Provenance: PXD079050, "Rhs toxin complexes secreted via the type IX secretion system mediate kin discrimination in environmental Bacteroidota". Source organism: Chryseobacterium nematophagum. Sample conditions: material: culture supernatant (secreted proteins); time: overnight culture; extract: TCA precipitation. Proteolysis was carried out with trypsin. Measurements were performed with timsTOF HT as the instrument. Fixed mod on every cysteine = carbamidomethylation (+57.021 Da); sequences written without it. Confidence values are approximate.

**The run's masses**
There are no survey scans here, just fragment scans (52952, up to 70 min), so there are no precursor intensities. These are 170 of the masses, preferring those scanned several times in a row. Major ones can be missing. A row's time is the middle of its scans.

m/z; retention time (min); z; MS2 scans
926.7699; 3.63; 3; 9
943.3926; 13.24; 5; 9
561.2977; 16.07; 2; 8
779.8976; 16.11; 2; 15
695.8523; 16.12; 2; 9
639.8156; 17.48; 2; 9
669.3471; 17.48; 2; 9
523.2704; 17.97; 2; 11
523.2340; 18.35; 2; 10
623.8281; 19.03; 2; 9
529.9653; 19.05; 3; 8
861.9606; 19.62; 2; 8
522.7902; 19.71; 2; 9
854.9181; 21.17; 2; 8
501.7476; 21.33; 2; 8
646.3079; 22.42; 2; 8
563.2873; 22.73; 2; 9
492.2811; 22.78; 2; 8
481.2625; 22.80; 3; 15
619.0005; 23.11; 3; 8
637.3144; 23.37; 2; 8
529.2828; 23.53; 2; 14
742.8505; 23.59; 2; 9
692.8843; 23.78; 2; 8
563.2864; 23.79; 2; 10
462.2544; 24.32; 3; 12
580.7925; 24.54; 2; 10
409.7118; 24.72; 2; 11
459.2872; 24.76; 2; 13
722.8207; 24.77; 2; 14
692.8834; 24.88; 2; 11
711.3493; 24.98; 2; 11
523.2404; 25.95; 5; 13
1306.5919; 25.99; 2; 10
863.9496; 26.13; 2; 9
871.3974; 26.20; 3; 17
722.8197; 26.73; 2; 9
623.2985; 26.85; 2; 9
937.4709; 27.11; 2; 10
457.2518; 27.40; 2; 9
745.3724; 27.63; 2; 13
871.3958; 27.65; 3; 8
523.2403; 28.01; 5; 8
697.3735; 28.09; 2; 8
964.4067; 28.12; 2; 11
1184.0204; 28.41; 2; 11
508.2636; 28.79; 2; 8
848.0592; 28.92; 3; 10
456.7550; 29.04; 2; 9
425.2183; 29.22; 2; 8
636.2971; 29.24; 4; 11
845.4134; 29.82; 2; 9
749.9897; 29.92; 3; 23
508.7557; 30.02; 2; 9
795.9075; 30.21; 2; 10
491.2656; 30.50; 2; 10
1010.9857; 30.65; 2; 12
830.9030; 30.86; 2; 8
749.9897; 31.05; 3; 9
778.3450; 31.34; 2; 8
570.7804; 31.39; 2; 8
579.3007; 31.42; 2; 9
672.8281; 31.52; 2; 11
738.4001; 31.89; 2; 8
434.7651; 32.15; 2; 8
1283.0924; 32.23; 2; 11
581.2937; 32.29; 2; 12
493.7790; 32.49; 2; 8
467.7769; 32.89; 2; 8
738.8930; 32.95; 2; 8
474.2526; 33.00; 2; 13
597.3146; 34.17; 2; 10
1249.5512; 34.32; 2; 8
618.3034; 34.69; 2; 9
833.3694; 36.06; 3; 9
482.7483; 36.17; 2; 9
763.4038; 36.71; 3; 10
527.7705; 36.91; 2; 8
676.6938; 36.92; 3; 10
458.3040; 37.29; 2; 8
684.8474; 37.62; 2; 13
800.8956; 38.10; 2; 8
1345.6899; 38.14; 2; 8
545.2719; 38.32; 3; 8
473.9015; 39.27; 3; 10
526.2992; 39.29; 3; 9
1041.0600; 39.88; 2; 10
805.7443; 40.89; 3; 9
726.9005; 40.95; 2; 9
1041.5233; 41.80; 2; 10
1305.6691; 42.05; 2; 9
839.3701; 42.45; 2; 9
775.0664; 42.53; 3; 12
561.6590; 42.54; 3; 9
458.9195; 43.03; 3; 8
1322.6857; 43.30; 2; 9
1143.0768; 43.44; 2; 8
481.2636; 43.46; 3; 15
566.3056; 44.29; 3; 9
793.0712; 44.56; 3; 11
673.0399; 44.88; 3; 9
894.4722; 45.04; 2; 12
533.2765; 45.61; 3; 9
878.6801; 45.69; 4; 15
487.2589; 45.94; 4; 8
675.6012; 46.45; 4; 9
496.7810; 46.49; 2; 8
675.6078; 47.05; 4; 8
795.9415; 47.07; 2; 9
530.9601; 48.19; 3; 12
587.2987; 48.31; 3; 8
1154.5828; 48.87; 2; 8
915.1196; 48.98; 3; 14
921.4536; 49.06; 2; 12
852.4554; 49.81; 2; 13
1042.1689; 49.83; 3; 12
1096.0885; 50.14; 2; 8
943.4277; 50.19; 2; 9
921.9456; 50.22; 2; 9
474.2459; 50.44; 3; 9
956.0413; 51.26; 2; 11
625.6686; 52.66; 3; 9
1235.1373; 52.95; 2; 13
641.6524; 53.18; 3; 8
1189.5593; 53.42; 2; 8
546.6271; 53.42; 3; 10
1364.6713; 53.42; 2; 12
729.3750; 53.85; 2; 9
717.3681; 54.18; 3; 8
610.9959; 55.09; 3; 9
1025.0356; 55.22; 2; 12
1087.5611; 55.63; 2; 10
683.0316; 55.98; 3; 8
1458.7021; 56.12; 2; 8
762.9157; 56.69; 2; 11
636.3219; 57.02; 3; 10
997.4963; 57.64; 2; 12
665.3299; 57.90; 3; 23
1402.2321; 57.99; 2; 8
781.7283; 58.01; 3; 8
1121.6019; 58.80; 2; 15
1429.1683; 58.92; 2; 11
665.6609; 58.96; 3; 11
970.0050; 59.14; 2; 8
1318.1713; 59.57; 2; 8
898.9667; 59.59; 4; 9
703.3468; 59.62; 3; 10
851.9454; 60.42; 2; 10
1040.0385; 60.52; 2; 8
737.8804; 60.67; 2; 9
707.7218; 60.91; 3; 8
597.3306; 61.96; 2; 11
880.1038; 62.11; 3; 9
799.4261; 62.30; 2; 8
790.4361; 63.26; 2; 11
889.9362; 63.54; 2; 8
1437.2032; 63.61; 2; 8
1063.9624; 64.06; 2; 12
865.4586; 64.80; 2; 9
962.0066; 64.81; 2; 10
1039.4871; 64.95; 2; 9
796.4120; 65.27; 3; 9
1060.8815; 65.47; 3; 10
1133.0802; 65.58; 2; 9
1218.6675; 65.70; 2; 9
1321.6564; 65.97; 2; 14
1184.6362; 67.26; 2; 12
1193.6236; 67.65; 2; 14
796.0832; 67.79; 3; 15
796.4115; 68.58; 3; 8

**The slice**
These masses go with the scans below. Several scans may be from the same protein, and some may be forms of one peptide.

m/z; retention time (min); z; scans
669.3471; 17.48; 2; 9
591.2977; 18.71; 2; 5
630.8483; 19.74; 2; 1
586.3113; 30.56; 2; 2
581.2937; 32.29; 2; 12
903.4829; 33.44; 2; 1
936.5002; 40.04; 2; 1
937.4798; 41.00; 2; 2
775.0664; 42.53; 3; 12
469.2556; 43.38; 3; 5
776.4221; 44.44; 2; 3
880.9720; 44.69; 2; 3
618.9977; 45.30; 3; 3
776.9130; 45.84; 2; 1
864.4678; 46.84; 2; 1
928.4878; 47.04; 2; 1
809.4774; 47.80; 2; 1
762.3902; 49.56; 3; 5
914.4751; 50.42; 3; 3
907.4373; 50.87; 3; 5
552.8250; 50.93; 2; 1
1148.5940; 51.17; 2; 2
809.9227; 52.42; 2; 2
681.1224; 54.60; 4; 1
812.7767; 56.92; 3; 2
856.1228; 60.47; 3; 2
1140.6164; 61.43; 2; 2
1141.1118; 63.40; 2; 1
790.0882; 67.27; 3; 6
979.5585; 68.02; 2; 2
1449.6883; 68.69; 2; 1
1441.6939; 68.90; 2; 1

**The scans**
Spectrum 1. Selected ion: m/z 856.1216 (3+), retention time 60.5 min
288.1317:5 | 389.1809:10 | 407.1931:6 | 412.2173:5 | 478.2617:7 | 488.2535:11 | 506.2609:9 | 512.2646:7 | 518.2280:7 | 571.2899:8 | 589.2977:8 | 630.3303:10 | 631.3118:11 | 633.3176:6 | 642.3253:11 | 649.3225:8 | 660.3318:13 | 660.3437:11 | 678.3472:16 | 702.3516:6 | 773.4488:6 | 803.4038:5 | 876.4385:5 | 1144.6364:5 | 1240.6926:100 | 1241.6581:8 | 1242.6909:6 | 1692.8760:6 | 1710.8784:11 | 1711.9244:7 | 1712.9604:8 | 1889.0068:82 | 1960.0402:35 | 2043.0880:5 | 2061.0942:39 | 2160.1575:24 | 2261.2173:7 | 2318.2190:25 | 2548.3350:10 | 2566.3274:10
Best match: FTGTVTAPTYSSIPGALQ(deam)DILKER (85%)
From: RagB/SusD family nutrient uptake outer membrane protein (D1632_03600, A0A3M7LG37)
Identified fragments:
773.4488	y6
1240.6926	y11
1889.0068	y17
1960.0402	y18
2061.0942	y19
2160.1575	y20
2261.2173	y21
2318.2190	y22
407.1931	b4
506.2609	b5
678.3472	b7
876.4385	b9
2043.0880	y19-18
288.1317	b3-18
389.1809	b4-18
488.2535	b5-18
589.2977	b6-18
660.3318	b7-18
2566.3274	parent
649.3225	PTYSSI internal

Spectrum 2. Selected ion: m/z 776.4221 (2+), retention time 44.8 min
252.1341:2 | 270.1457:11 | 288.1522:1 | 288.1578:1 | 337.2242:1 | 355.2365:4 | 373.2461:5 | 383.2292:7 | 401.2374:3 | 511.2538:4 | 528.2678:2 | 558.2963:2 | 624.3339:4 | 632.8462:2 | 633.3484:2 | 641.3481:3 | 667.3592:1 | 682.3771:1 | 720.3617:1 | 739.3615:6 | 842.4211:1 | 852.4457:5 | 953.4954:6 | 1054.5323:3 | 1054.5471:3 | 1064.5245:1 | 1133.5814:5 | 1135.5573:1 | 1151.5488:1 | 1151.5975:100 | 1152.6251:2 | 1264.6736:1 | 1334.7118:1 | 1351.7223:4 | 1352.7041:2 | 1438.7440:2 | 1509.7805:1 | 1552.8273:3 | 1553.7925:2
Best match: ISSLPTTLDINSYK (99%)
From: RagB/SusD family nutrient uptake outer membrane protein (D1632_03600, A0A3M7LG37)
Identified fragments:
511.2538	y4
624.3339	y5
739.3615	y6
852.4457	y7
953.4954	y8
1054.5471	y9
1151.5975	y10
1264.6736	y11
632.8462	y11^2
1351.7223	y12
1438.7440	y13
288.1578	b3
401.2374	b4
1133.5814	y10-18
667.3592	y12-18^2
270.1457	b3-18
383.2292	b4-18
682.3771	b7-18
373.2461	a4
528.2678	PTTLD internal
641.3481	PTTLDI internal
633.3484	y11^2 iso1

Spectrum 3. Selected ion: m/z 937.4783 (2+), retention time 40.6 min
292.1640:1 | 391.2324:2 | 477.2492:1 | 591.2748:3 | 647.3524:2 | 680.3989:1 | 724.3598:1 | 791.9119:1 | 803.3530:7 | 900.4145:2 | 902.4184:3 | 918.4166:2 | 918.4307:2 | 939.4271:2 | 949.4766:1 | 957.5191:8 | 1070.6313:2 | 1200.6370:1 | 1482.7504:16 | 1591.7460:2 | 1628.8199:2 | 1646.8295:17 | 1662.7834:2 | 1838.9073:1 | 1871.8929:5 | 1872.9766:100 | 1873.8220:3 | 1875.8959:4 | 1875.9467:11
Best match: YKVPQLEIVPN(deam)SAEER with an M+1 precursor (60%)
From: Alpha-S1-casein (CSN1S1, P02662, Bos taurus), a common contaminant, if the peptide is right
Identified fragments:
591.2748	y5
803.3530	y7
902.4184	y8
1482.7504	y13
292.1640	b2
391.2324	b3
1070.6313	b9
1872.9766	parent

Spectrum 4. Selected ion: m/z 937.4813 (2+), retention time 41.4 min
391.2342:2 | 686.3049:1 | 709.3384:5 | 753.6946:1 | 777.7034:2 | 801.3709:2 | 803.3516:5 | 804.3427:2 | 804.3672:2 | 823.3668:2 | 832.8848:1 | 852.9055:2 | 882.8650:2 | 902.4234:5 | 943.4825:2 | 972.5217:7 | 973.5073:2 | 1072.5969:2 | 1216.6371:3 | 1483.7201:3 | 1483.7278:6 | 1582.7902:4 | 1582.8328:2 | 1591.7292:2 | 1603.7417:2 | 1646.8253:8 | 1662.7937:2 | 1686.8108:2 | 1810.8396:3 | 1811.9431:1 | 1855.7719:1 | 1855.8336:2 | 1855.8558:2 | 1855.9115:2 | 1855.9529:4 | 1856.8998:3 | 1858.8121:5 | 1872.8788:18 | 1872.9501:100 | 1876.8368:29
Best match: YKVPQ(deam)LEIVPN(deam)SAEER (35%)
From: Alpha-S1-casein (CSN1S1, P02662, Bos taurus), a common contaminant, if the peptide is right
Identified fragments:
803.3516	y7
902.4234	y8
1483.7278	y13
1582.7902	y14
391.2342	b3

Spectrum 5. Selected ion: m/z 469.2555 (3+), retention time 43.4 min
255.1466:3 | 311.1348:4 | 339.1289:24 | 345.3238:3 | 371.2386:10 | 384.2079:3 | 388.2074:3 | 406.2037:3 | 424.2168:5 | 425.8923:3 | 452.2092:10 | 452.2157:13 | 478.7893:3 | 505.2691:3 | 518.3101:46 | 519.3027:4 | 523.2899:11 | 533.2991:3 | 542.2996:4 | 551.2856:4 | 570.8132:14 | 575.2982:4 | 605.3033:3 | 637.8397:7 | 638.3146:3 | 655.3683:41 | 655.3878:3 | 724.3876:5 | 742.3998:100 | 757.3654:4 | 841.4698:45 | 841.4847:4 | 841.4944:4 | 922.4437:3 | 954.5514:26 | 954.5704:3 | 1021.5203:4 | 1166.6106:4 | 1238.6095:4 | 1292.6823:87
Best match: not identified

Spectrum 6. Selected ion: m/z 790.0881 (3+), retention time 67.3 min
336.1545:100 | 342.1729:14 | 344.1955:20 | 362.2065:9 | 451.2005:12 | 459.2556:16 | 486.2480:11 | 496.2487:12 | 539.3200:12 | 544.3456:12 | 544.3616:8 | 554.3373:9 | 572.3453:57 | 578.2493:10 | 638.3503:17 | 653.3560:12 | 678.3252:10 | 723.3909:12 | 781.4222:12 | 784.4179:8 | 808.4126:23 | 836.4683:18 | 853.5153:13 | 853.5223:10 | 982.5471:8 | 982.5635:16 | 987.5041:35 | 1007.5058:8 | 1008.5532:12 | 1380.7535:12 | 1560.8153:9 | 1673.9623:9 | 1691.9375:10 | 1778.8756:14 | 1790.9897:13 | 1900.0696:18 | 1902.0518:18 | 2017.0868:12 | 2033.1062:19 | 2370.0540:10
Best match: FTLPIPLAEVQGNPTIVQNPGY (90%)
From: RagB/SusD family nutrient uptake outer membrane protein (D1632_03600, A0A3M7LG37)
Identified fragments:
336.1545	y3
578.2493	y5
362.2065	b3
459.2556	b4
572.3453	b5
853.5153	b8
982.5635	b9
1380.7535	b13
1691.9375	b16
1790.9897	b17
2033.1062	b19
1778.8756	y17-18
344.1955	b3-18
554.3373	b5-18
1560.8153	b15-18
1902.0518	b18-17
544.3456	a5
784.4179	parent-17^3
539.3200	PTIVQ internal
638.3503	PLAEVQ internal
653.3560	PTIVQN internal

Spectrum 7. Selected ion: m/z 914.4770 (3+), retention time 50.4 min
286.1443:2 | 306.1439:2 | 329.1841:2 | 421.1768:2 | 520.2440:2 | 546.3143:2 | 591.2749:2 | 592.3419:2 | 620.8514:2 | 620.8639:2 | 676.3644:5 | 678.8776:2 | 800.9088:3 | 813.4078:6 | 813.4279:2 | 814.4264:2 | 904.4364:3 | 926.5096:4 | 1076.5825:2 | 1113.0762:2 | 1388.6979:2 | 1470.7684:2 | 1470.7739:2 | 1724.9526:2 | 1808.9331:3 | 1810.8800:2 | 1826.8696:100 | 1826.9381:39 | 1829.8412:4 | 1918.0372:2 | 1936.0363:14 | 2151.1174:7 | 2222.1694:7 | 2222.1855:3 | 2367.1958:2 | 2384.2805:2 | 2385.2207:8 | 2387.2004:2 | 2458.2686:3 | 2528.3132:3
Best match: VDAAYATNPNYITSDVIIIDKYPGK (90%)
From: RagB/SusD family nutrient uptake outer membrane protein (D1632_03600, A0A3M7LG37)
Identified fragments:
592.3419	y5
1724.9526	y15
1936.0363	y17
2151.1174	y19
2222.1694	y20
2385.2207	y21
286.1443	b3
520.2440	b5
591.2749	b6
1918.0372	y17-18
2367.1958	y21-18

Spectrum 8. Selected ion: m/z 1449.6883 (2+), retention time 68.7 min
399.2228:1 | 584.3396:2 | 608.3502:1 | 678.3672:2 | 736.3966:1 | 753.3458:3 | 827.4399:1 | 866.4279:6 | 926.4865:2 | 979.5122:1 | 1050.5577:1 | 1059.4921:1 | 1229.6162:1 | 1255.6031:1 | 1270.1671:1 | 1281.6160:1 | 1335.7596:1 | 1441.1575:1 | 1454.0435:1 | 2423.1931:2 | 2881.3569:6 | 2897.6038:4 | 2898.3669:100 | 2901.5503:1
Best match: LSEM(ox)YLILAECEAFGGNFTGAANYIK (60%)
From: RagB/SusD family nutrient uptake outer membrane protein (D1632_03600, A0A3M7LG37), if the peptide is right
Identified fragments:
736.3966	y7
753.3458	b6
866.4279	b7
979.5122	b8
1050.5577	b9
1441.1575	parent-17^2
2898.3669	parent

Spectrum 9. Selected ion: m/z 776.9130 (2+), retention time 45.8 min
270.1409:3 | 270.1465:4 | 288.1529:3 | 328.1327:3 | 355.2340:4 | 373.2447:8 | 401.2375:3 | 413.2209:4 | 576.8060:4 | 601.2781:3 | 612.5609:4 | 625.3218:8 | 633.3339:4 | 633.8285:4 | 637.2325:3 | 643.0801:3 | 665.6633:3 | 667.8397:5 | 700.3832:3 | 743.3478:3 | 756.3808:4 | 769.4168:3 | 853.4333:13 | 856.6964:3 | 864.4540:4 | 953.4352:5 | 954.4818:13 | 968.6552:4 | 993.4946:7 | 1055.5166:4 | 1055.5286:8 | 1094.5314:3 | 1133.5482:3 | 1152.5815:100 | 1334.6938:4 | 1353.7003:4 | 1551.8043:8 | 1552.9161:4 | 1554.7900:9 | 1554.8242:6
Relative to scan 2, this peptide measures about 0.98 Da heavier. The peaks in common include that scan's b3 and b4. Shifted by that mass: scan 2's y5 to 625.3218, y7 to 853.4333, y8 to 954.4818, y9 to 1055.5286, y10 to 1152.5815.
Best match: ISSLPTTLDIN(deam)SYK (85%)
From: RagB/SusD family nutrient uptake outer membrane protein (D1632_03600, A0A3M7LG37)
Identified fragments:
625.3218	y5
853.4333	y7
954.4818	y8
1055.5286	y9
1152.5815	y10
633.3339	y11^2
288.1529	b3
401.2375	b4
700.3832	b7
1334.6938	y12-18
270.1465	b3-18
373.2447	a4

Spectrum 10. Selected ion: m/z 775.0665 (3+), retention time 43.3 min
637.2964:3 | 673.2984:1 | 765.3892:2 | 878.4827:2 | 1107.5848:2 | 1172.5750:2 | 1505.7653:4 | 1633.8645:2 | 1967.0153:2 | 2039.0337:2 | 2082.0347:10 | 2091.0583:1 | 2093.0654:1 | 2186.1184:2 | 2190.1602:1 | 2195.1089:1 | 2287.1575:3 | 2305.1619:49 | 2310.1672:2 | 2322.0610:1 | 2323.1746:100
Best match: HFTDDRISSLPTTLDINSYK (60%)
From: RagB/SusD family nutrient uptake outer membrane protein (D1632_03600, A0A3M7LG37), if the peptide is right
Identified fragments:
2039.0337	y18
2186.1184	y19
1172.5750	b10

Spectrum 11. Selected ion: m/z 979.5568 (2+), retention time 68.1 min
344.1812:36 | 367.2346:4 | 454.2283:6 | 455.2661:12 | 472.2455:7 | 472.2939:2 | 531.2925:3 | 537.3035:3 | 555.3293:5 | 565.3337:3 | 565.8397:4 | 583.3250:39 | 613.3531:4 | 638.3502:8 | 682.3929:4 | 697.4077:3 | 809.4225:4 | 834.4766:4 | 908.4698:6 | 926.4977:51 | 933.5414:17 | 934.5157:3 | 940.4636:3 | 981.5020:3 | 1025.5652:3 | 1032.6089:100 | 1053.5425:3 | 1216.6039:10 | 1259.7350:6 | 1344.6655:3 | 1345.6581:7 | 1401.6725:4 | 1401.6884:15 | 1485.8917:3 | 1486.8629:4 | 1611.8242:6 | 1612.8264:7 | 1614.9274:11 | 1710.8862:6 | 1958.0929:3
Best match: unidentified

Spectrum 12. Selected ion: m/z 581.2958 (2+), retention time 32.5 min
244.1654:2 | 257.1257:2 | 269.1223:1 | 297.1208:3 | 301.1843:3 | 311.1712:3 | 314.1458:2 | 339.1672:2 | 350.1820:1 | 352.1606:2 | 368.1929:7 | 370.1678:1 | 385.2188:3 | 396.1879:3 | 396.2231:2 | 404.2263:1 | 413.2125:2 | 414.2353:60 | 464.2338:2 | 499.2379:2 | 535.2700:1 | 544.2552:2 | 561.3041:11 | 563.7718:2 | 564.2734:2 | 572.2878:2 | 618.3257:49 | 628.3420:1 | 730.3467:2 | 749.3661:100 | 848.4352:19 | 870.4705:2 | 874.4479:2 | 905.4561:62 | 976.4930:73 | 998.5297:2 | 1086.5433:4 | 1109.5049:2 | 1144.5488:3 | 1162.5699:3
Best match: LNMNLYEHK (30%)
From: Phytanoyl-CoA dioxygenase (D1632_06980, A0A3M7LBL6), if the peptide is right
Identified fragments:
413.2125	y3
749.3661	b6
396.1879	y3-17
499.2379	b8-18^2
572.2878	parent-18^2

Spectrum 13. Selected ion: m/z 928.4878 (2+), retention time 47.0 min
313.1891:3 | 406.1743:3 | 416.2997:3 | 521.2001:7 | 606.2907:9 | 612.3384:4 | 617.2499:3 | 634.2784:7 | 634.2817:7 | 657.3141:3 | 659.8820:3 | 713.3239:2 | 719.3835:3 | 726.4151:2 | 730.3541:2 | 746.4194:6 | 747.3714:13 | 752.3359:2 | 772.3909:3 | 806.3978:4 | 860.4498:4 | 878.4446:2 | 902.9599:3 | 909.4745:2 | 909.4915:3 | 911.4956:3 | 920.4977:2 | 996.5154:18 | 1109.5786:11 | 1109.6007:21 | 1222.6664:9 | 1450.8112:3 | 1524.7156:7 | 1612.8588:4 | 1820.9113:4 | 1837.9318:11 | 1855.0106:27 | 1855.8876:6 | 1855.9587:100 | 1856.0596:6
Best match: NQYN(deam)ILLSYTNDIRK (40%); alternatively NQYN(deam)LLLSYTNDIRK (40%); alternatively NQ(deam)YNILLSYTNDIRK (10%)
From: RagB/SusD family nutrient uptake outer membrane protein (D1632_03600, A0A3M7LG37)
Identified fragments under the best match:
416.2997	y3
746.4194	y6
909.4745	y7
996.5154	y8
1109.6007	y9
1450.8112	y12
406.1743	b3
521.2001	b4
634.2817	b5
747.3714	b6
860.4498	b7
659.8820	y11-17^2
606.2907	a5
1855.9587	parent

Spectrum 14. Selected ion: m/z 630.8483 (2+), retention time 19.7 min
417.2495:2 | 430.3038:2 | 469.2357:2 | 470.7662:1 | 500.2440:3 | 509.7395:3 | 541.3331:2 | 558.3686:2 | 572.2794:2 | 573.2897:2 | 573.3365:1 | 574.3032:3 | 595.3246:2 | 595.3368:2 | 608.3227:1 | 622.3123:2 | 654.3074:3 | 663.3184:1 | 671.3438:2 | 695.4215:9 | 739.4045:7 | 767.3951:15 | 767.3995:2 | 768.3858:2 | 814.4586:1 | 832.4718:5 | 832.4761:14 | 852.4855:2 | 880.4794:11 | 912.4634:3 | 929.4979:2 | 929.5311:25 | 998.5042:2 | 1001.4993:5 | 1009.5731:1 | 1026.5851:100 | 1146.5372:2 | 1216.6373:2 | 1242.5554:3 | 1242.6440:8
Best match: AYPPHHQGIIK (99%)
From: Alpha/beta fold hydrolase (D1632_07800, A0A3M7L9U5)
Identified fragments:
430.3038	y4
558.3686	y5
695.4215	y6
832.4761	y7
929.5311	y8
1026.5851	y9
595.3246	y10^2
1001.4993	b9
541.3331	y5-17
1009.5731	y9-17
654.3074	PPHHQG internal

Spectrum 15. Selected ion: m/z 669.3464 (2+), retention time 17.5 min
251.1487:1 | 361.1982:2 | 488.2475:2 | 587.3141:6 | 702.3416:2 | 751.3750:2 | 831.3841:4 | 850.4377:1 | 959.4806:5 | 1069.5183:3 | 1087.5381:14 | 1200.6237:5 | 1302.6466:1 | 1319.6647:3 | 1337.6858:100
Best match: HIQKEDVPSER (99%)
From: Alpha-S1-casein (CSN1S1, P02662, Bos taurus), a common contaminant
Identified fragments:
488.2475	y4
587.3141	y5
702.3416	y6
831.3841	y7
959.4806	y8
1087.5381	y9
1200.6237	y10
251.1487	b2
751.3750	b6
850.4377	b7
1069.5183	y9-18
361.1982	b3-18
1337.6858	parent

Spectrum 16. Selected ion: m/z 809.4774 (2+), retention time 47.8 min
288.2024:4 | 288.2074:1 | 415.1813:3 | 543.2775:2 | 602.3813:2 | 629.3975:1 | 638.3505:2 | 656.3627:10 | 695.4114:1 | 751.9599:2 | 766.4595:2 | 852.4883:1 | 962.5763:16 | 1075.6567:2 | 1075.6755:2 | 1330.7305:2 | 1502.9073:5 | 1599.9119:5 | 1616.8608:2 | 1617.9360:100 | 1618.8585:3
Best match: DLGEKLPVHLIDLR (99%)
From: Alpha/beta fold hydrolase (D1632_07800, A0A3M7L9U5)
Identified fragments:
288.2024	y2
629.3975	y5
766.4595	y6
962.5763	y8
1075.6567	y9
602.3813	y10^2
695.4114	y12^2
1502.9073	y13
751.9599	y13^2
415.1813	b4
543.2775	b5
656.3627	b6
852.4883	b8
1330.7305	b12
638.3505	b6-18
1617.9360	parent

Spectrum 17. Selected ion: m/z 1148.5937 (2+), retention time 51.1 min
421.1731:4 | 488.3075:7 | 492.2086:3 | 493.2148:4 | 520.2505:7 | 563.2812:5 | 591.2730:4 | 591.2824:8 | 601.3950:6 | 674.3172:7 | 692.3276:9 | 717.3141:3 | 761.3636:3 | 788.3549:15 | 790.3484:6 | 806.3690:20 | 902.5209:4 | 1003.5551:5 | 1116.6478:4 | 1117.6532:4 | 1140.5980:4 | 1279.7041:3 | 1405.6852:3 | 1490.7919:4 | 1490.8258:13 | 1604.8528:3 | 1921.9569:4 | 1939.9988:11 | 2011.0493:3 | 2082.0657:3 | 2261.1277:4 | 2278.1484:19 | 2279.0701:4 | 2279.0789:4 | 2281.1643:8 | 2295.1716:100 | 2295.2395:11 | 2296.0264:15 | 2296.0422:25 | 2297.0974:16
Relative to scan 7, this peptide measures about 445.24 Da lighter. Recurring here: scan 7's b5 and b6. Shifted by that mass: scan 7's y15 to 1279.7041 (y11 here), y17 to 1490.8258 (y13 here), y21 to 1939.9988 (y17 here).
Best match: VDAAYATNPNYITSDVIIIDK (99%)
From: RagB/SusD family nutrient uptake outer membrane protein (D1632_03600, A0A3M7LG37)
Identified fragments:
488.3075	y4
601.3950	y5
902.5209	y8
1003.5551	y9
1116.6478	y10
1279.7041	y11
1490.8258	y13
1604.8528	y14
1939.9988	y17
2011.0493	y18
2082.0657	y19
520.2505	b5
591.2730	b6
692.3276	b7
806.3690	b8
1921.9569	b18
674.3172	b7-18
788.3549	b8-18
563.2812	a6
421.1731	DAAY internal
1117.6532	y10 iso1

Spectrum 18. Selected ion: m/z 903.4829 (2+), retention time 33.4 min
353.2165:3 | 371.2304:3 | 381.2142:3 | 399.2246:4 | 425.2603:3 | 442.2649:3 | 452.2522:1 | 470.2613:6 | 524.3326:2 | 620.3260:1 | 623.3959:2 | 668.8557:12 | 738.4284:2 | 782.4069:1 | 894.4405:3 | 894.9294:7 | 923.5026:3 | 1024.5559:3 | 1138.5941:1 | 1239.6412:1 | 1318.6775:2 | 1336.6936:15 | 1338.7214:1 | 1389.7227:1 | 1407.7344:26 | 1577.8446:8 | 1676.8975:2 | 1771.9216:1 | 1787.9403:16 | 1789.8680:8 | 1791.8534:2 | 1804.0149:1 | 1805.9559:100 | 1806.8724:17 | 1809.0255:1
Best match: EVGIAPTNTGQDVVLHR (99%)
From: RagB/SusD family nutrient uptake outer membrane protein (D1632_03600, A0A3M7LG37)
Identified fragments:
425.2603	y3
524.3326	y4
623.3959	y5
738.4284	y6
923.5026	y8
1024.5559	y9
1138.5941	y10
1239.6412	y11
620.3260	y11^2
1336.6936	y12
668.8557	y12^2
1407.7344	y13
1577.8446	y15
1676.8975	y16
399.2246	b4
470.2613	b5
782.4069	b8
1318.6775	y12-18
1389.7227	y13-18
381.2142	b4-18
452.2522	b5-18
371.2304	a4
442.2649	a5
1805.9559	parent

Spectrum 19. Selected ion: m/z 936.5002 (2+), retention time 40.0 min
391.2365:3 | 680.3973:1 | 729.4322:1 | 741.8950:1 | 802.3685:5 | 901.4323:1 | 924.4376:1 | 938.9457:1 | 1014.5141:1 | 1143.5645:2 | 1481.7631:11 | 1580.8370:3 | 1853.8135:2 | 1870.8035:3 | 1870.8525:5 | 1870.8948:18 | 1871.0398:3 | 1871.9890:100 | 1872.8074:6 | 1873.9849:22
Best match: YKVPQLEIVPNSAEER (90%)
From: Alpha-S1-casein (CSN1S1, P02662, Bos taurus), a common contaminant
Identified fragments:
802.3685	y7
901.4323	y8
1014.5141	y9
1143.5645	y10
1481.7631	y13
1580.8370	y14
391.2365	b3
729.4322	b6
1871.9890	parent

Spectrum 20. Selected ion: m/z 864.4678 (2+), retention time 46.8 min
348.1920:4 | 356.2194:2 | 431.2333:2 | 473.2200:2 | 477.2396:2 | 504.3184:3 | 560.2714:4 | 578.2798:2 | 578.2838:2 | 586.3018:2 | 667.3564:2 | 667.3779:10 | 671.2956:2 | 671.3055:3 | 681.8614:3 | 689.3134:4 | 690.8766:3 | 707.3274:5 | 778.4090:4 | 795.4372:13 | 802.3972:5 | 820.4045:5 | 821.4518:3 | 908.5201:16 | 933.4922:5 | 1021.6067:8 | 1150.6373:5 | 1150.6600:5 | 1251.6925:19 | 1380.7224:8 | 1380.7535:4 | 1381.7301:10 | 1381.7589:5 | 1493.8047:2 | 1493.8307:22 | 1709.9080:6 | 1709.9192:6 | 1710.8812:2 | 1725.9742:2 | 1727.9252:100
Best match: SFIETELLQYTQKK (99%)
From: Diphosphomevalonate decarboxylase (D1632_07835, A0A3M7LBT9)
Identified fragments:
504.3184	y4
667.3779	y5
795.4372	y6
908.5201	y7
1021.6067	y8
1150.6373	y9
1251.6925	y10
1380.7224	y11
690.8766	y11^2
1493.8307	y12
348.1920	b3
477.2396	b4
578.2838	b5
707.3274	b6
820.4045	b7
933.4922	b8
778.4090	y6-17
681.8614	y11-18^2
560.2714	b5-18
689.3134	b6-18
802.3972	b7-18
1727.9252	parent
356.2194	ELL internal
1381.7301	y11 iso1

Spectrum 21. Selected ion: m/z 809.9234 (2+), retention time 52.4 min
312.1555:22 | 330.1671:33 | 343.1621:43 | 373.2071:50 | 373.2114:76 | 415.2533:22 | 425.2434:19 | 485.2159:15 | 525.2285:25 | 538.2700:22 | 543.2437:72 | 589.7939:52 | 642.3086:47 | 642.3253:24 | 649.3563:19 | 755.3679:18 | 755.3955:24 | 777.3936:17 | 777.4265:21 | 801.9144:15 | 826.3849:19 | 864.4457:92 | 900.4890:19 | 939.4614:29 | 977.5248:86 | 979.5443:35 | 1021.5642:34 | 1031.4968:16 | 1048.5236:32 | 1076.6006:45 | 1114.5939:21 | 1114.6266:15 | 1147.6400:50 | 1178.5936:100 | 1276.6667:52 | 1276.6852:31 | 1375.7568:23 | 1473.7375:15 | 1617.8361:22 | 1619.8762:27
Best match: NEVEAVLSQYIPEK (99%)
From: Alpha/beta fold hydrolase (D1632_07800, A0A3M7L9U5)
Identified fragments:
373.2071	y3
649.3563	y5
777.4265	y6
864.4457	y7
977.5248	y8
1076.6006	y9
1147.6400	y10
1276.6852	y11
1375.7568	y12
343.1621	b3
543.2437	b5
642.3086	b6
755.3955	b7
525.2285	b5-18
Probably co-isolated: ELSIPAALSSNPFM(ox)K/2 at m/z 810.92, with b3 330.1671, y4 538.2700, y8 939.4614, y11 1178.5936

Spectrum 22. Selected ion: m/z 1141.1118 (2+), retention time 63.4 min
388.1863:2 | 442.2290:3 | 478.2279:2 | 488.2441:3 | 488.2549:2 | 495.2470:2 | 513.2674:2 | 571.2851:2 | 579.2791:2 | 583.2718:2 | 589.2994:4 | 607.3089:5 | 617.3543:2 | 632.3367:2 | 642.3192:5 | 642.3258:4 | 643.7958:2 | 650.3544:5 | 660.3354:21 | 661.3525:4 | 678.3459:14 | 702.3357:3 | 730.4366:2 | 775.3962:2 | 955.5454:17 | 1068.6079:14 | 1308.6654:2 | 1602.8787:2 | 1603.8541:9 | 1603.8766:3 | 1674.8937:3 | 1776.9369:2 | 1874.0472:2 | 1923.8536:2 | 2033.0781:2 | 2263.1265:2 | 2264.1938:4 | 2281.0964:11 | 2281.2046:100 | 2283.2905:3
Against scan 1, this peptide measures about 285.13 Da lighter. The peaks in common include that scan's b7. Shifted by that mass: scan 1's y11 to 955.5454 (y9 here), y17 to 1603.8541 (y15 here), y18 to 1674.8937 (y16 here), y22 to 2033.0781 (y20 here).
Best match: FTGTVTAPTYSSIPGALQ(deam)DILK (80%)
From: RagB/SusD family nutrient uptake outer membrane protein (D1632_03600, A0A3M7LG37), if the peptide is right
Identified fragments:
617.3543	y5
730.4366	y6
955.5454	y9
1603.8541	y15
1674.8937	y16
2033.0781	y20
607.3089	b6
678.3459	b7
775.3962	b8
488.2549	b5-18
589.2994	b6-18
660.3354	b7-18
650.3544	a7
2281.2046	parent
583.2718	PGALQ(deam)D internal

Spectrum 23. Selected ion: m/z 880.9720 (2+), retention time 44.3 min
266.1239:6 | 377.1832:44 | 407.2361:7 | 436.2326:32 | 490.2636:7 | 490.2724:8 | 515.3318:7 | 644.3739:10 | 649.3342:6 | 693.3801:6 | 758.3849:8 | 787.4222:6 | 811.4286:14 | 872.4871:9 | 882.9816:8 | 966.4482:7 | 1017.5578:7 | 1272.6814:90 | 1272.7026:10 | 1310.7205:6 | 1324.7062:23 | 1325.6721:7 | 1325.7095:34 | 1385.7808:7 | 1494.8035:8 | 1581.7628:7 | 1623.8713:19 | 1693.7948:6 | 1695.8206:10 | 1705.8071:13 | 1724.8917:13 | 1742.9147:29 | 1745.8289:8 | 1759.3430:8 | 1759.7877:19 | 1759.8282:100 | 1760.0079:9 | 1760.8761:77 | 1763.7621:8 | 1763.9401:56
Best match: HQGLPQEVLN(deam)ENLLR (80%); alternatively HQGLPQ(deam)EVLNENLLR (5%)
From: Alpha-S1-casein (CSN1S1, P02662, Bos taurus), a common contaminant
Identified fragments under the best match:
515.3318	y4
644.3739	y5
872.4871	y7
1325.7095	y11
1623.8713	y14
266.1239	b2
436.2326	b4

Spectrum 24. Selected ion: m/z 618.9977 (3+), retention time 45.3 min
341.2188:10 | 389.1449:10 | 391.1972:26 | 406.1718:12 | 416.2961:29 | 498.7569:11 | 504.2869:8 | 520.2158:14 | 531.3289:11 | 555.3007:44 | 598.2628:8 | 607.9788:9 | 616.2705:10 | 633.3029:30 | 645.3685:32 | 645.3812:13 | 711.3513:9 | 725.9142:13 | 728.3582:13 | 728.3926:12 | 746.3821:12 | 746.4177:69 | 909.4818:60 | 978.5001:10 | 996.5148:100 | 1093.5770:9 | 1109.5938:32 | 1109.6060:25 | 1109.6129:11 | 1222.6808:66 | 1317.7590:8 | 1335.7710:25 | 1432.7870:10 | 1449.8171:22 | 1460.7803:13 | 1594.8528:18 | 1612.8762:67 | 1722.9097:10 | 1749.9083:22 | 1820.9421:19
Best match: NQYNILLSYTNDIRK (50%); alternatively NQYNLLLSYTNDIRK (50%)
From: RagB/SusD family nutrient uptake outer membrane protein (D1632_03600, A0A3M7LG37)
Identified fragments under the best match:
416.2961	y3
531.3289	y4
645.3685	y5
746.4177	y6
909.4818	y7
996.5148	y8
498.7569	y8^2
1109.5938	y9
555.3007	y9^2
1222.6808	y10
1335.7710	y11
1449.8171	y12
1612.8762	y13
406.1718	b3
520.2158	b4
633.3029	b5
746.3821	b6
978.5001	y8-18
1317.7590	y11-18
1432.7870	y12-17
1594.8528	y13-18
1722.9097	y14-18
389.1449	b3-17
616.2705	b5-17
341.2188	NIL internal
391.1972	YNI internal

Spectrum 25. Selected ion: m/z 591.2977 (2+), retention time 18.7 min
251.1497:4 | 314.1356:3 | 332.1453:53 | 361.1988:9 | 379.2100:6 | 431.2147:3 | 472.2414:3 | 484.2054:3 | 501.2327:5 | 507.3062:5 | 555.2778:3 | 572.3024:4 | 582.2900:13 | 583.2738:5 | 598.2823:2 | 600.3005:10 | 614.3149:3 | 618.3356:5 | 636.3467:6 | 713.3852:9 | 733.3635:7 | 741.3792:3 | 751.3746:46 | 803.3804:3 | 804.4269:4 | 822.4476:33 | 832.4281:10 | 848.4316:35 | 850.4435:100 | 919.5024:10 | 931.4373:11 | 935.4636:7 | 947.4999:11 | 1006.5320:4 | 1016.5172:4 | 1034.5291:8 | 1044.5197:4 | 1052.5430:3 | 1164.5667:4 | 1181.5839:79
Against scan 15, the neutral mass is about 156.10 Da lighter. Recurring here: scan 15's b2, b6 and b7. Moved by the same mass: scan 15's y4 to 332.1453 (y3 here), y5 to 431.2147 (y4 here), y8 to 803.3804 (y7 here), y9 to 931.4373 (y8 here), y10 to 1044.5197 (y9 here).
Best match: HIQKEDVPSE (99%)
From: Alpha-S1-casein (CSN1S1, P02662, Bos taurus), a common contaminant
Identified fragments:
332.1453	y3
431.2147	y4
803.3804	y7
931.4373	y8
1044.5197	y9
251.1497	b2
379.2100	b3
507.3062	b4
636.3467	b5
751.3746	b6
850.4435	b7
947.4999	b8
1034.5291	b9
314.1356	y3-18
361.1988	b3-18
618.3356	b5-18
733.3635	b6-18
832.4281	b7-18
1016.5172	b9-18
822.4476	a7
919.5024	a8
1006.5320	a9
582.2900	parent-18^2
1181.5839	parent
472.2414	KEDV internal
501.2327	QKED internal

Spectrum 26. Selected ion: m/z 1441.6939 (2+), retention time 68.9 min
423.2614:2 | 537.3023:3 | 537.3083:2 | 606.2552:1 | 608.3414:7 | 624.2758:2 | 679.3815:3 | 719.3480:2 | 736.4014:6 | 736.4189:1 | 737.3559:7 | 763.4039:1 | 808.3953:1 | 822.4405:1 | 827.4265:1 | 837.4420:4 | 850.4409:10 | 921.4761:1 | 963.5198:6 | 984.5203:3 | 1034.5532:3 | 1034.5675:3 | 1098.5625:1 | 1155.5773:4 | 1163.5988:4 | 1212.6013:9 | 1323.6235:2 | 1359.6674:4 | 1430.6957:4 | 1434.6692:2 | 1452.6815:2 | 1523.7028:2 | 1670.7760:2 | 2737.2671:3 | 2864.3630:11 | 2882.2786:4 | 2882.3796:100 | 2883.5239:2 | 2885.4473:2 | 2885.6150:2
Best match: LSEMYLILAECEAFGGNFTGAANYIK (99%)
From: RagB/SusD family nutrient uptake outer membrane protein (D1632_03600, A0A3M7LG37)
Identified fragments:
423.2614	y3
537.3023	y4
608.3414	y5
679.3815	y6
736.4014	y7
837.4420	y8
984.5203	y9
1098.5625	y10
1155.5773	y11
1212.6013	y12
1359.6674	y13
1430.6957	y14
624.2758	b5
737.3559	b6
850.4409	b7
963.5198	b8
1034.5532	b9
1163.5988	b10
1323.6235	b11
1452.6815	b12
1523.7028	b13
1670.7760	b14
606.2552	b5-18
719.3480	b6-18
1434.6692	b12-18
822.4405	a7
2882.3796	parent

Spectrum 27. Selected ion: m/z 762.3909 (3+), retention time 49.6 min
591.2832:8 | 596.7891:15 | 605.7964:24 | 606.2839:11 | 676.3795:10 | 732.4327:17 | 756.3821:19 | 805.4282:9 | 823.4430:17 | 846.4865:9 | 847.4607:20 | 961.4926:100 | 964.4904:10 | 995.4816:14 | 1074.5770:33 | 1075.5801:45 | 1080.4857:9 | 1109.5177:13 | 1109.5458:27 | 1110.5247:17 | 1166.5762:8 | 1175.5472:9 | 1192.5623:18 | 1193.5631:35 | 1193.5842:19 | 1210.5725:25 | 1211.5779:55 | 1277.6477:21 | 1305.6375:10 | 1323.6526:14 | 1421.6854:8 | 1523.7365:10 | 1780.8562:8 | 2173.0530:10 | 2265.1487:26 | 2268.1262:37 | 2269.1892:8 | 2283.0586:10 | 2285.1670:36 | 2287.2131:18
Best match: unassigned

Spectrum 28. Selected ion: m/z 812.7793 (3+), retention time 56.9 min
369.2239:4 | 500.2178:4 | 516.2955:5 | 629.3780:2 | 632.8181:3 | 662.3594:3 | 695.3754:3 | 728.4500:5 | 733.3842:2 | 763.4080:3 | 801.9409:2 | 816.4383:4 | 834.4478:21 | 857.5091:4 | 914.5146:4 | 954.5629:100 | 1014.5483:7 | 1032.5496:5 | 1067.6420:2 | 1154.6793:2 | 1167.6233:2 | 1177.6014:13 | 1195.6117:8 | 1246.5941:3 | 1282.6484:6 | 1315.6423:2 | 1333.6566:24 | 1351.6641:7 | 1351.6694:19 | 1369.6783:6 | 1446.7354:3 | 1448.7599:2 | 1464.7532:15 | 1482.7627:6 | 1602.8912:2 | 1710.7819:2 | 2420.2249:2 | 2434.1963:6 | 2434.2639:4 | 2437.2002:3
Best match: RFTGTVTAPTYSSIPGALQDILK (90%)
From: RagB/SusD family nutrient uptake outer membrane protein (D1632_03600, A0A3M7LG37)
Identified fragments:
857.5091	y8
954.5629	y9
1067.6420	y10
1154.6793	y11
801.9409	y15^2
662.3594	b6
763.4080	b7
834.4478	b8
1032.5496	b10
1195.6117	b11
1282.6484	b12
1369.6783	b13
1482.7627	b14
816.4383	b8-18
1177.6014	b11-18
632.8181	b12-18^2
1351.6641	b13-18
1464.7532	b14-18
1167.6233	a11

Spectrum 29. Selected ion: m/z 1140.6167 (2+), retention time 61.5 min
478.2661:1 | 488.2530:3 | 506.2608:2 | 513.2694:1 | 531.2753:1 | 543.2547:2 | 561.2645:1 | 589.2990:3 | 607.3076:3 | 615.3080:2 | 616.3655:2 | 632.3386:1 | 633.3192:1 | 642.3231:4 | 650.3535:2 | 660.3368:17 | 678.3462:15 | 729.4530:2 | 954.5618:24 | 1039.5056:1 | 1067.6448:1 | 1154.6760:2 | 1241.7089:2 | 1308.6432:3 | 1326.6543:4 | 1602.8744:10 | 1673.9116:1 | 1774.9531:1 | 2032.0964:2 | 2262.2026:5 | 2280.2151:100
Against scan 28, the neutral mass is about 156.10 Da lighter. Recurring here: that scan's y9, y10 and y11. Shifted by that mass: that scan's b6 to 506.2608 (b5 here), b7 to 607.3076 (b6 here), b8 to 678.3462 (b7 here), b11 to 1039.5056 (b10 here), b14 to 1326.6543 (b13 here).
Best match: FTGTVTAPTYSSIPGALQDILK (90%)
From: RagB/SusD family nutrient uptake outer membrane protein (D1632_03600, A0A3M7LG37)
Identified fragments:
616.3655	y5
729.4530	y6
954.5618	y9
1067.6448	y10
1154.6760	y11
1241.7089	y12
1602.8744	y15
1673.9116	y16
1774.9531	y17
2032.0964	y20
506.2608	b5
607.3076	b6
678.3462	b7
1039.5056	b10
1326.6543	b13
488.2530	b5-18
589.2990	b6-18
660.3368	b7-18
1308.6432	b13-18
478.2661	a5
650.3535	a7
2280.2151	parent

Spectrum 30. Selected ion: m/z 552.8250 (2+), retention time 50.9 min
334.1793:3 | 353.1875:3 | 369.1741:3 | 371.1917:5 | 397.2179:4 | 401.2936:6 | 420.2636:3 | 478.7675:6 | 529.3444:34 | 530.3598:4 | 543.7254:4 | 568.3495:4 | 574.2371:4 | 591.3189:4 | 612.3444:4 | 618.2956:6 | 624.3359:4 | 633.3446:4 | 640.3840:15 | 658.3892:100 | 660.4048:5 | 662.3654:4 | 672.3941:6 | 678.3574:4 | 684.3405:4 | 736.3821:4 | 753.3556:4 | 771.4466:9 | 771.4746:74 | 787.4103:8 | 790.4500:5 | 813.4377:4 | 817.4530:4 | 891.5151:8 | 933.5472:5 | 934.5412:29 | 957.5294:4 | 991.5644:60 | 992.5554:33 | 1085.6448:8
Best match: LGYLEQLLR (99%)
From: Alpha-S1-casein (CSN1S1, P02662, Bos taurus), a common contaminant
Identified fragments:
401.2936	y3
529.3444	y4
658.3892	y5
771.4746	y6
934.5412	y7
991.5644	y8
334.1793	b3
817.4530	b7
640.3840	y5-18

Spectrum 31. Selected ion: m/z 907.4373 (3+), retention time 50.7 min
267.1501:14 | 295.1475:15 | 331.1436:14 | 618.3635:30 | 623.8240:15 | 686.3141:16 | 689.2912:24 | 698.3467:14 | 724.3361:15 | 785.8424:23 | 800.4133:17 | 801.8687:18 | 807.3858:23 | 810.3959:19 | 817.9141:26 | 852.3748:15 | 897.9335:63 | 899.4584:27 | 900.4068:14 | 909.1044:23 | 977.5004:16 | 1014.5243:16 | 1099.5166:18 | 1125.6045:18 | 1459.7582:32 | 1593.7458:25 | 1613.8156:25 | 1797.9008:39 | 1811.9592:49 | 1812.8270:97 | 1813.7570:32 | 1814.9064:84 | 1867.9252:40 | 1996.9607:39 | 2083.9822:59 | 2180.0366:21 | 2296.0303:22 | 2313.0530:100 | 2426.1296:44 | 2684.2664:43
Best match: FFIDNSEAYSSGIWQAHYTTINR (90%)
From: RagB/SusD family nutrient uptake outer membrane protein (D1632_03600, A0A3M7LG37)
Identified fragments:
1459.7582	y12
1867.9252	y16
1996.9607	y17
2083.9822	y18
1099.5166	y19^2
2313.0530	y20
2426.1296	y21
295.1475	b2
724.3361	b6
2180.0366	y19-18
2296.0303	y20-17
267.1501	a2

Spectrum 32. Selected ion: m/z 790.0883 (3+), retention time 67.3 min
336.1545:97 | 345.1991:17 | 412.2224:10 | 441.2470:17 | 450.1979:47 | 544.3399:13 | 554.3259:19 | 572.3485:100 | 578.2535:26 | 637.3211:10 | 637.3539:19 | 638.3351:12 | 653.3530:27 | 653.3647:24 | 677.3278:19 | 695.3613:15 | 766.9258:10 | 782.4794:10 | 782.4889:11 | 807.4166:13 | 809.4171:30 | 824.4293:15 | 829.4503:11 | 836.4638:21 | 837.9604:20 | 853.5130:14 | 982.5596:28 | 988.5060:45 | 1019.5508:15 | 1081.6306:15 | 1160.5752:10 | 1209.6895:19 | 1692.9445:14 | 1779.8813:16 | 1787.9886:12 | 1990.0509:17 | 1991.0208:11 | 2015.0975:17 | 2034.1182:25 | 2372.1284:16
The same precursor as scan 6 and at about the same time. Recurring here: that scan's b5, b8, b9, y3 and y5.
Best match: FTLPIPLAEVQGNPTIVQNPGY (99%)
From: RagB/SusD family nutrient uptake outer membrane protein (D1632_03600, A0A3M7LG37)
Identified fragments:
336.1545	y3
450.1979	y4
578.2535	y5
677.3278	y6
988.5060	y9
572.3485	b5
782.4794	b7
853.5130	b8
982.5596	b9
1081.6306	b10
1209.6895	b11
1779.8813	y17-17
1990.0509	y19-17
441.2470	b4-18
554.3259	b5-18
2015.0975	b19-18
653.3647	PTIVQN internal

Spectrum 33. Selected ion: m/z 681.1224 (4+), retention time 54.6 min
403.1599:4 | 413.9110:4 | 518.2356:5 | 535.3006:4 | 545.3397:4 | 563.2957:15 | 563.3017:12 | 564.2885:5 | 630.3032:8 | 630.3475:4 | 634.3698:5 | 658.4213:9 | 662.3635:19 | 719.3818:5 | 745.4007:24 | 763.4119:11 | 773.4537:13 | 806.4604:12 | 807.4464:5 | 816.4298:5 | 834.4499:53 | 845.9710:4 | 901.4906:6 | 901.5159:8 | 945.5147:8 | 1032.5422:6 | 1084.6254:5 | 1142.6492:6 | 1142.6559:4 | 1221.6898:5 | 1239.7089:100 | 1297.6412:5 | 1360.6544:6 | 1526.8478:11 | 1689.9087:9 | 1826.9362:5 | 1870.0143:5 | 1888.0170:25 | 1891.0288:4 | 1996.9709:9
Relative to scan 28, the neutral mass is about 285.14 Da heavier. Shared peaks include that scan's b6, b7, b8 and b10. Shifted by that mass: scan 28's y8 to 1142.6559 (y10 here), y9 to 1239.7089 (y11 here).
Best match: RFTGTVTAPTYSSIPGALQDILKER (99%)
From: RagB/SusD family nutrient uptake outer membrane protein (D1632_03600, A0A3M7LG37)
Identified fragments:
545.3397	y4
658.4213	y5
773.4537	y6
901.5159	y7
1142.6559	y10
1239.7089	y11
413.9110	y11^3
1526.8478	y14
1689.9087	y15
1888.0170	y17
563.2957	b5
662.3635	b6
763.4119	b7
834.4499	b8
1032.5422	b10
1221.6898	y11-18
1870.0143	y17-18
745.4007	b7-18
816.4298	b8-18
535.3006	a5
634.3698	a6

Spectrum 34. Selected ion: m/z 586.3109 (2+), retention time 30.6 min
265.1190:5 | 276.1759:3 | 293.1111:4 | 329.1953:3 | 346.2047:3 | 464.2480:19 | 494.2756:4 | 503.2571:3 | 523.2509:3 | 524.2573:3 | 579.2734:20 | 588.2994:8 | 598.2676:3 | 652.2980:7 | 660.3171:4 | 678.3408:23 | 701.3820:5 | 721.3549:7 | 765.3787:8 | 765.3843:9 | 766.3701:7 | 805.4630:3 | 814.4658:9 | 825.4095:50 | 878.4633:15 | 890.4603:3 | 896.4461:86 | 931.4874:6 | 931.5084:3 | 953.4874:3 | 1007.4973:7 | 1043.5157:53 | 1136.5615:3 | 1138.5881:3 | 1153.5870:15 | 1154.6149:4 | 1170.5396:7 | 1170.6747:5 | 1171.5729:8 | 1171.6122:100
Best match: KFAFVDTTSR (99%)
From: RagB/SusD family nutrient uptake outer membrane protein (D1632_03600, A0A3M7LG37)
Identified fragments:
464.2480	y4
579.2734	y5
678.3408	y6
825.4095	y7
896.4461	y8
1043.5157	y9
494.2756	b4
329.1953	b3-18
1171.6122	parent
Probably co-isolated: YELLEM(ox)QTK/2 at m/z 585.79, with b2 293.1111, y4 523.2509, y5 652.2980, y6 765.3787, y7 878.4633

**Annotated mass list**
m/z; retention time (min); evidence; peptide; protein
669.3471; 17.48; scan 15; HIQKEDVPSER; CSN1S1 of Bos taurus, a contaminant
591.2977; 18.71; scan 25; HIQKEDVPSE; CSN1S1 of Bos taurus, a contaminant
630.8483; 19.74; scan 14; AYPPHHQGIIK; Alpha/beta fold hydrolase (A0A3M7L9U5)
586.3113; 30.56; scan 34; KFAFVDTTSR; RagB/SusD family nutrient uptake outer membrane protein (A0A3M7LG37)
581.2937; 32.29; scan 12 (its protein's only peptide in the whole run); LNMNLYEHK (only a guess); Phytanoyl-CoA dioxygenase (A0A3M7LBL6), if the peptide is right (rests on one peptide)
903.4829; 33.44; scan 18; EVGIAPTNTGQDVVLHR; RagB/SusD family nutrient uptake outer membrane protein (A0A3M7LG37)
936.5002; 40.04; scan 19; YKVPQLEIVPNSAEER; CSN1S1 of Bos taurus, a contaminant
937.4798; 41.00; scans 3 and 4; YKVPQLEIVPN(deam)SAEER with an M+1 precursor (uncertain); CSN1S1 of Bos taurus, a contaminant, if the peptide is right
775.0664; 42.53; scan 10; HFTDDRISSLPTTLDINSYK (uncertain); RagB/SusD family nutrient uptake outer membrane protein (A0A3M7LG37), if the peptide is right
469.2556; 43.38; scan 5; unknown; -
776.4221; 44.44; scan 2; ISSLPTTLDINSYK; RagB/SusD family nutrient uptake outer membrane protein (A0A3M7LG37)
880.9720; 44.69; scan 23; HQGLPQEVLN(deam)ENLLR (site uncertain); CSN1S1 of Bos taurus, a contaminant
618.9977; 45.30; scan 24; NQYNILLSYTNDIRK (I or L uncertain); RagB/SusD family nutrient uptake outer membrane protein (A0A3M7LG37)
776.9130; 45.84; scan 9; ISSLPTTLDIN(deam)SYK; RagB/SusD family nutrient uptake outer membrane protein (A0A3M7LG37)
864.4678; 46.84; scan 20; SFIETELLQYTQKK; Diphosphomevalonate decarboxylase (A0A3M7LBT9)
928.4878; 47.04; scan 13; NQYN(deam)ILLSYTNDIRK (site uncertain); RagB/SusD family nutrient uptake outer membrane protein (A0A3M7LG37)
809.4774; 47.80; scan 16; DLGEKLPVHLIDLR; Alpha/beta fold hydrolase (A0A3M7L9U5)
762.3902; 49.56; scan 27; unknown; -
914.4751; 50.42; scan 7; VDAAYATNPNYITSDVIIIDKYPGK; RagB/SusD family nutrient uptake outer membrane protein (A0A3M7LG37)
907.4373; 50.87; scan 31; FFIDNSEAYSSGIWQAHYTTINR; RagB/SusD family nutrient uptake outer membrane protein (A0A3M7LG37)
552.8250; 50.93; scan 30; LGYLEQLLR; CSN1S1 of Bos taurus, a contaminant
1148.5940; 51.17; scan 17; VDAAYATNPNYITSDVIIIDK; RagB/SusD family nutrient uptake outer membrane protein (A0A3M7LG37)
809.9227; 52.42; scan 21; NEVEAVLSQYIPEK; Alpha/beta fold hydrolase (A0A3M7L9U5)
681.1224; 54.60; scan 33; RFTGTVTAPTYSSIPGALQDILKER; RagB/SusD family nutrient uptake outer membrane protein (A0A3M7LG37)
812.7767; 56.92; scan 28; RFTGTVTAPTYSSIPGALQDILK; RagB/SusD family nutrient uptake outer membrane protein (A0A3M7LG37)
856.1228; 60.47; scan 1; FTGTVTAPTYSSIPGALQ(deam)DILKER; RagB/SusD family nutrient uptake outer membrane protein (A0A3M7LG37)
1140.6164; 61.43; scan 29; FTGTVTAPTYSSIPGALQDILK; RagB/SusD family nutrient uptake outer membrane protein (A0A3M7LG37)
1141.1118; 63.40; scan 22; FTGTVTAPTYSSIPGALQ(deam)DILK (uncertain); RagB/SusD family nutrient uptake outer membrane protein (A0A3M7LG37), if the peptide is right
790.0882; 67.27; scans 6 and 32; FTLPIPLAEVQGNPTIVQNPGY; RagB/SusD family nutrient uptake outer membrane protein (A0A3M7LG37)
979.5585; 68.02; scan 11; unknown; -
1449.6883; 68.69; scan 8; LSEM(ox)YLILAECEAFGGNFTGAANYIK (uncertain); RagB/SusD family nutrient uptake outer membrane protein (A0A3M7LG37), if the peptide is right
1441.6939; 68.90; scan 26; LSEMYLILAECEAFGGNFTGAANYIK; RagB/SusD family nutrient uptake outer membrane protein (A0A3M7LG37)

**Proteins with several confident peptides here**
- Scans 1, 2, 6, 7, 9, 13, 17, 18, 24, 26, 28, 29, 31, 32, 33 and 34: 13 peptides of RagB/SusD family nutrient uptake outer membrane protein (D1632_03600, A0A3M7LG37). These scans cover residues 75-114, 349-397, 411-436, 443-467 and 501-536 of its 536 residues. Scans 8, 10 and 22 may belong here too.
- Scans 14, 16 and 21: 3 peptides of Alpha/beta fold hydrolase (D1632_07800, A0A3M7L9U5). These scans cover residues 37-50, 117-127 and 141-154 of its 260 residues.
- Scans 15, 19, 23, 25 and 30: 5 peptides of Alpha-S1-casein (CSN1S1, P02662, Bos taurus), a common contaminant. These scans cover residues 23-37, 95-105, 107-115 and 119-134 of its 214 residues. Scans 3 and 4 may belong here too.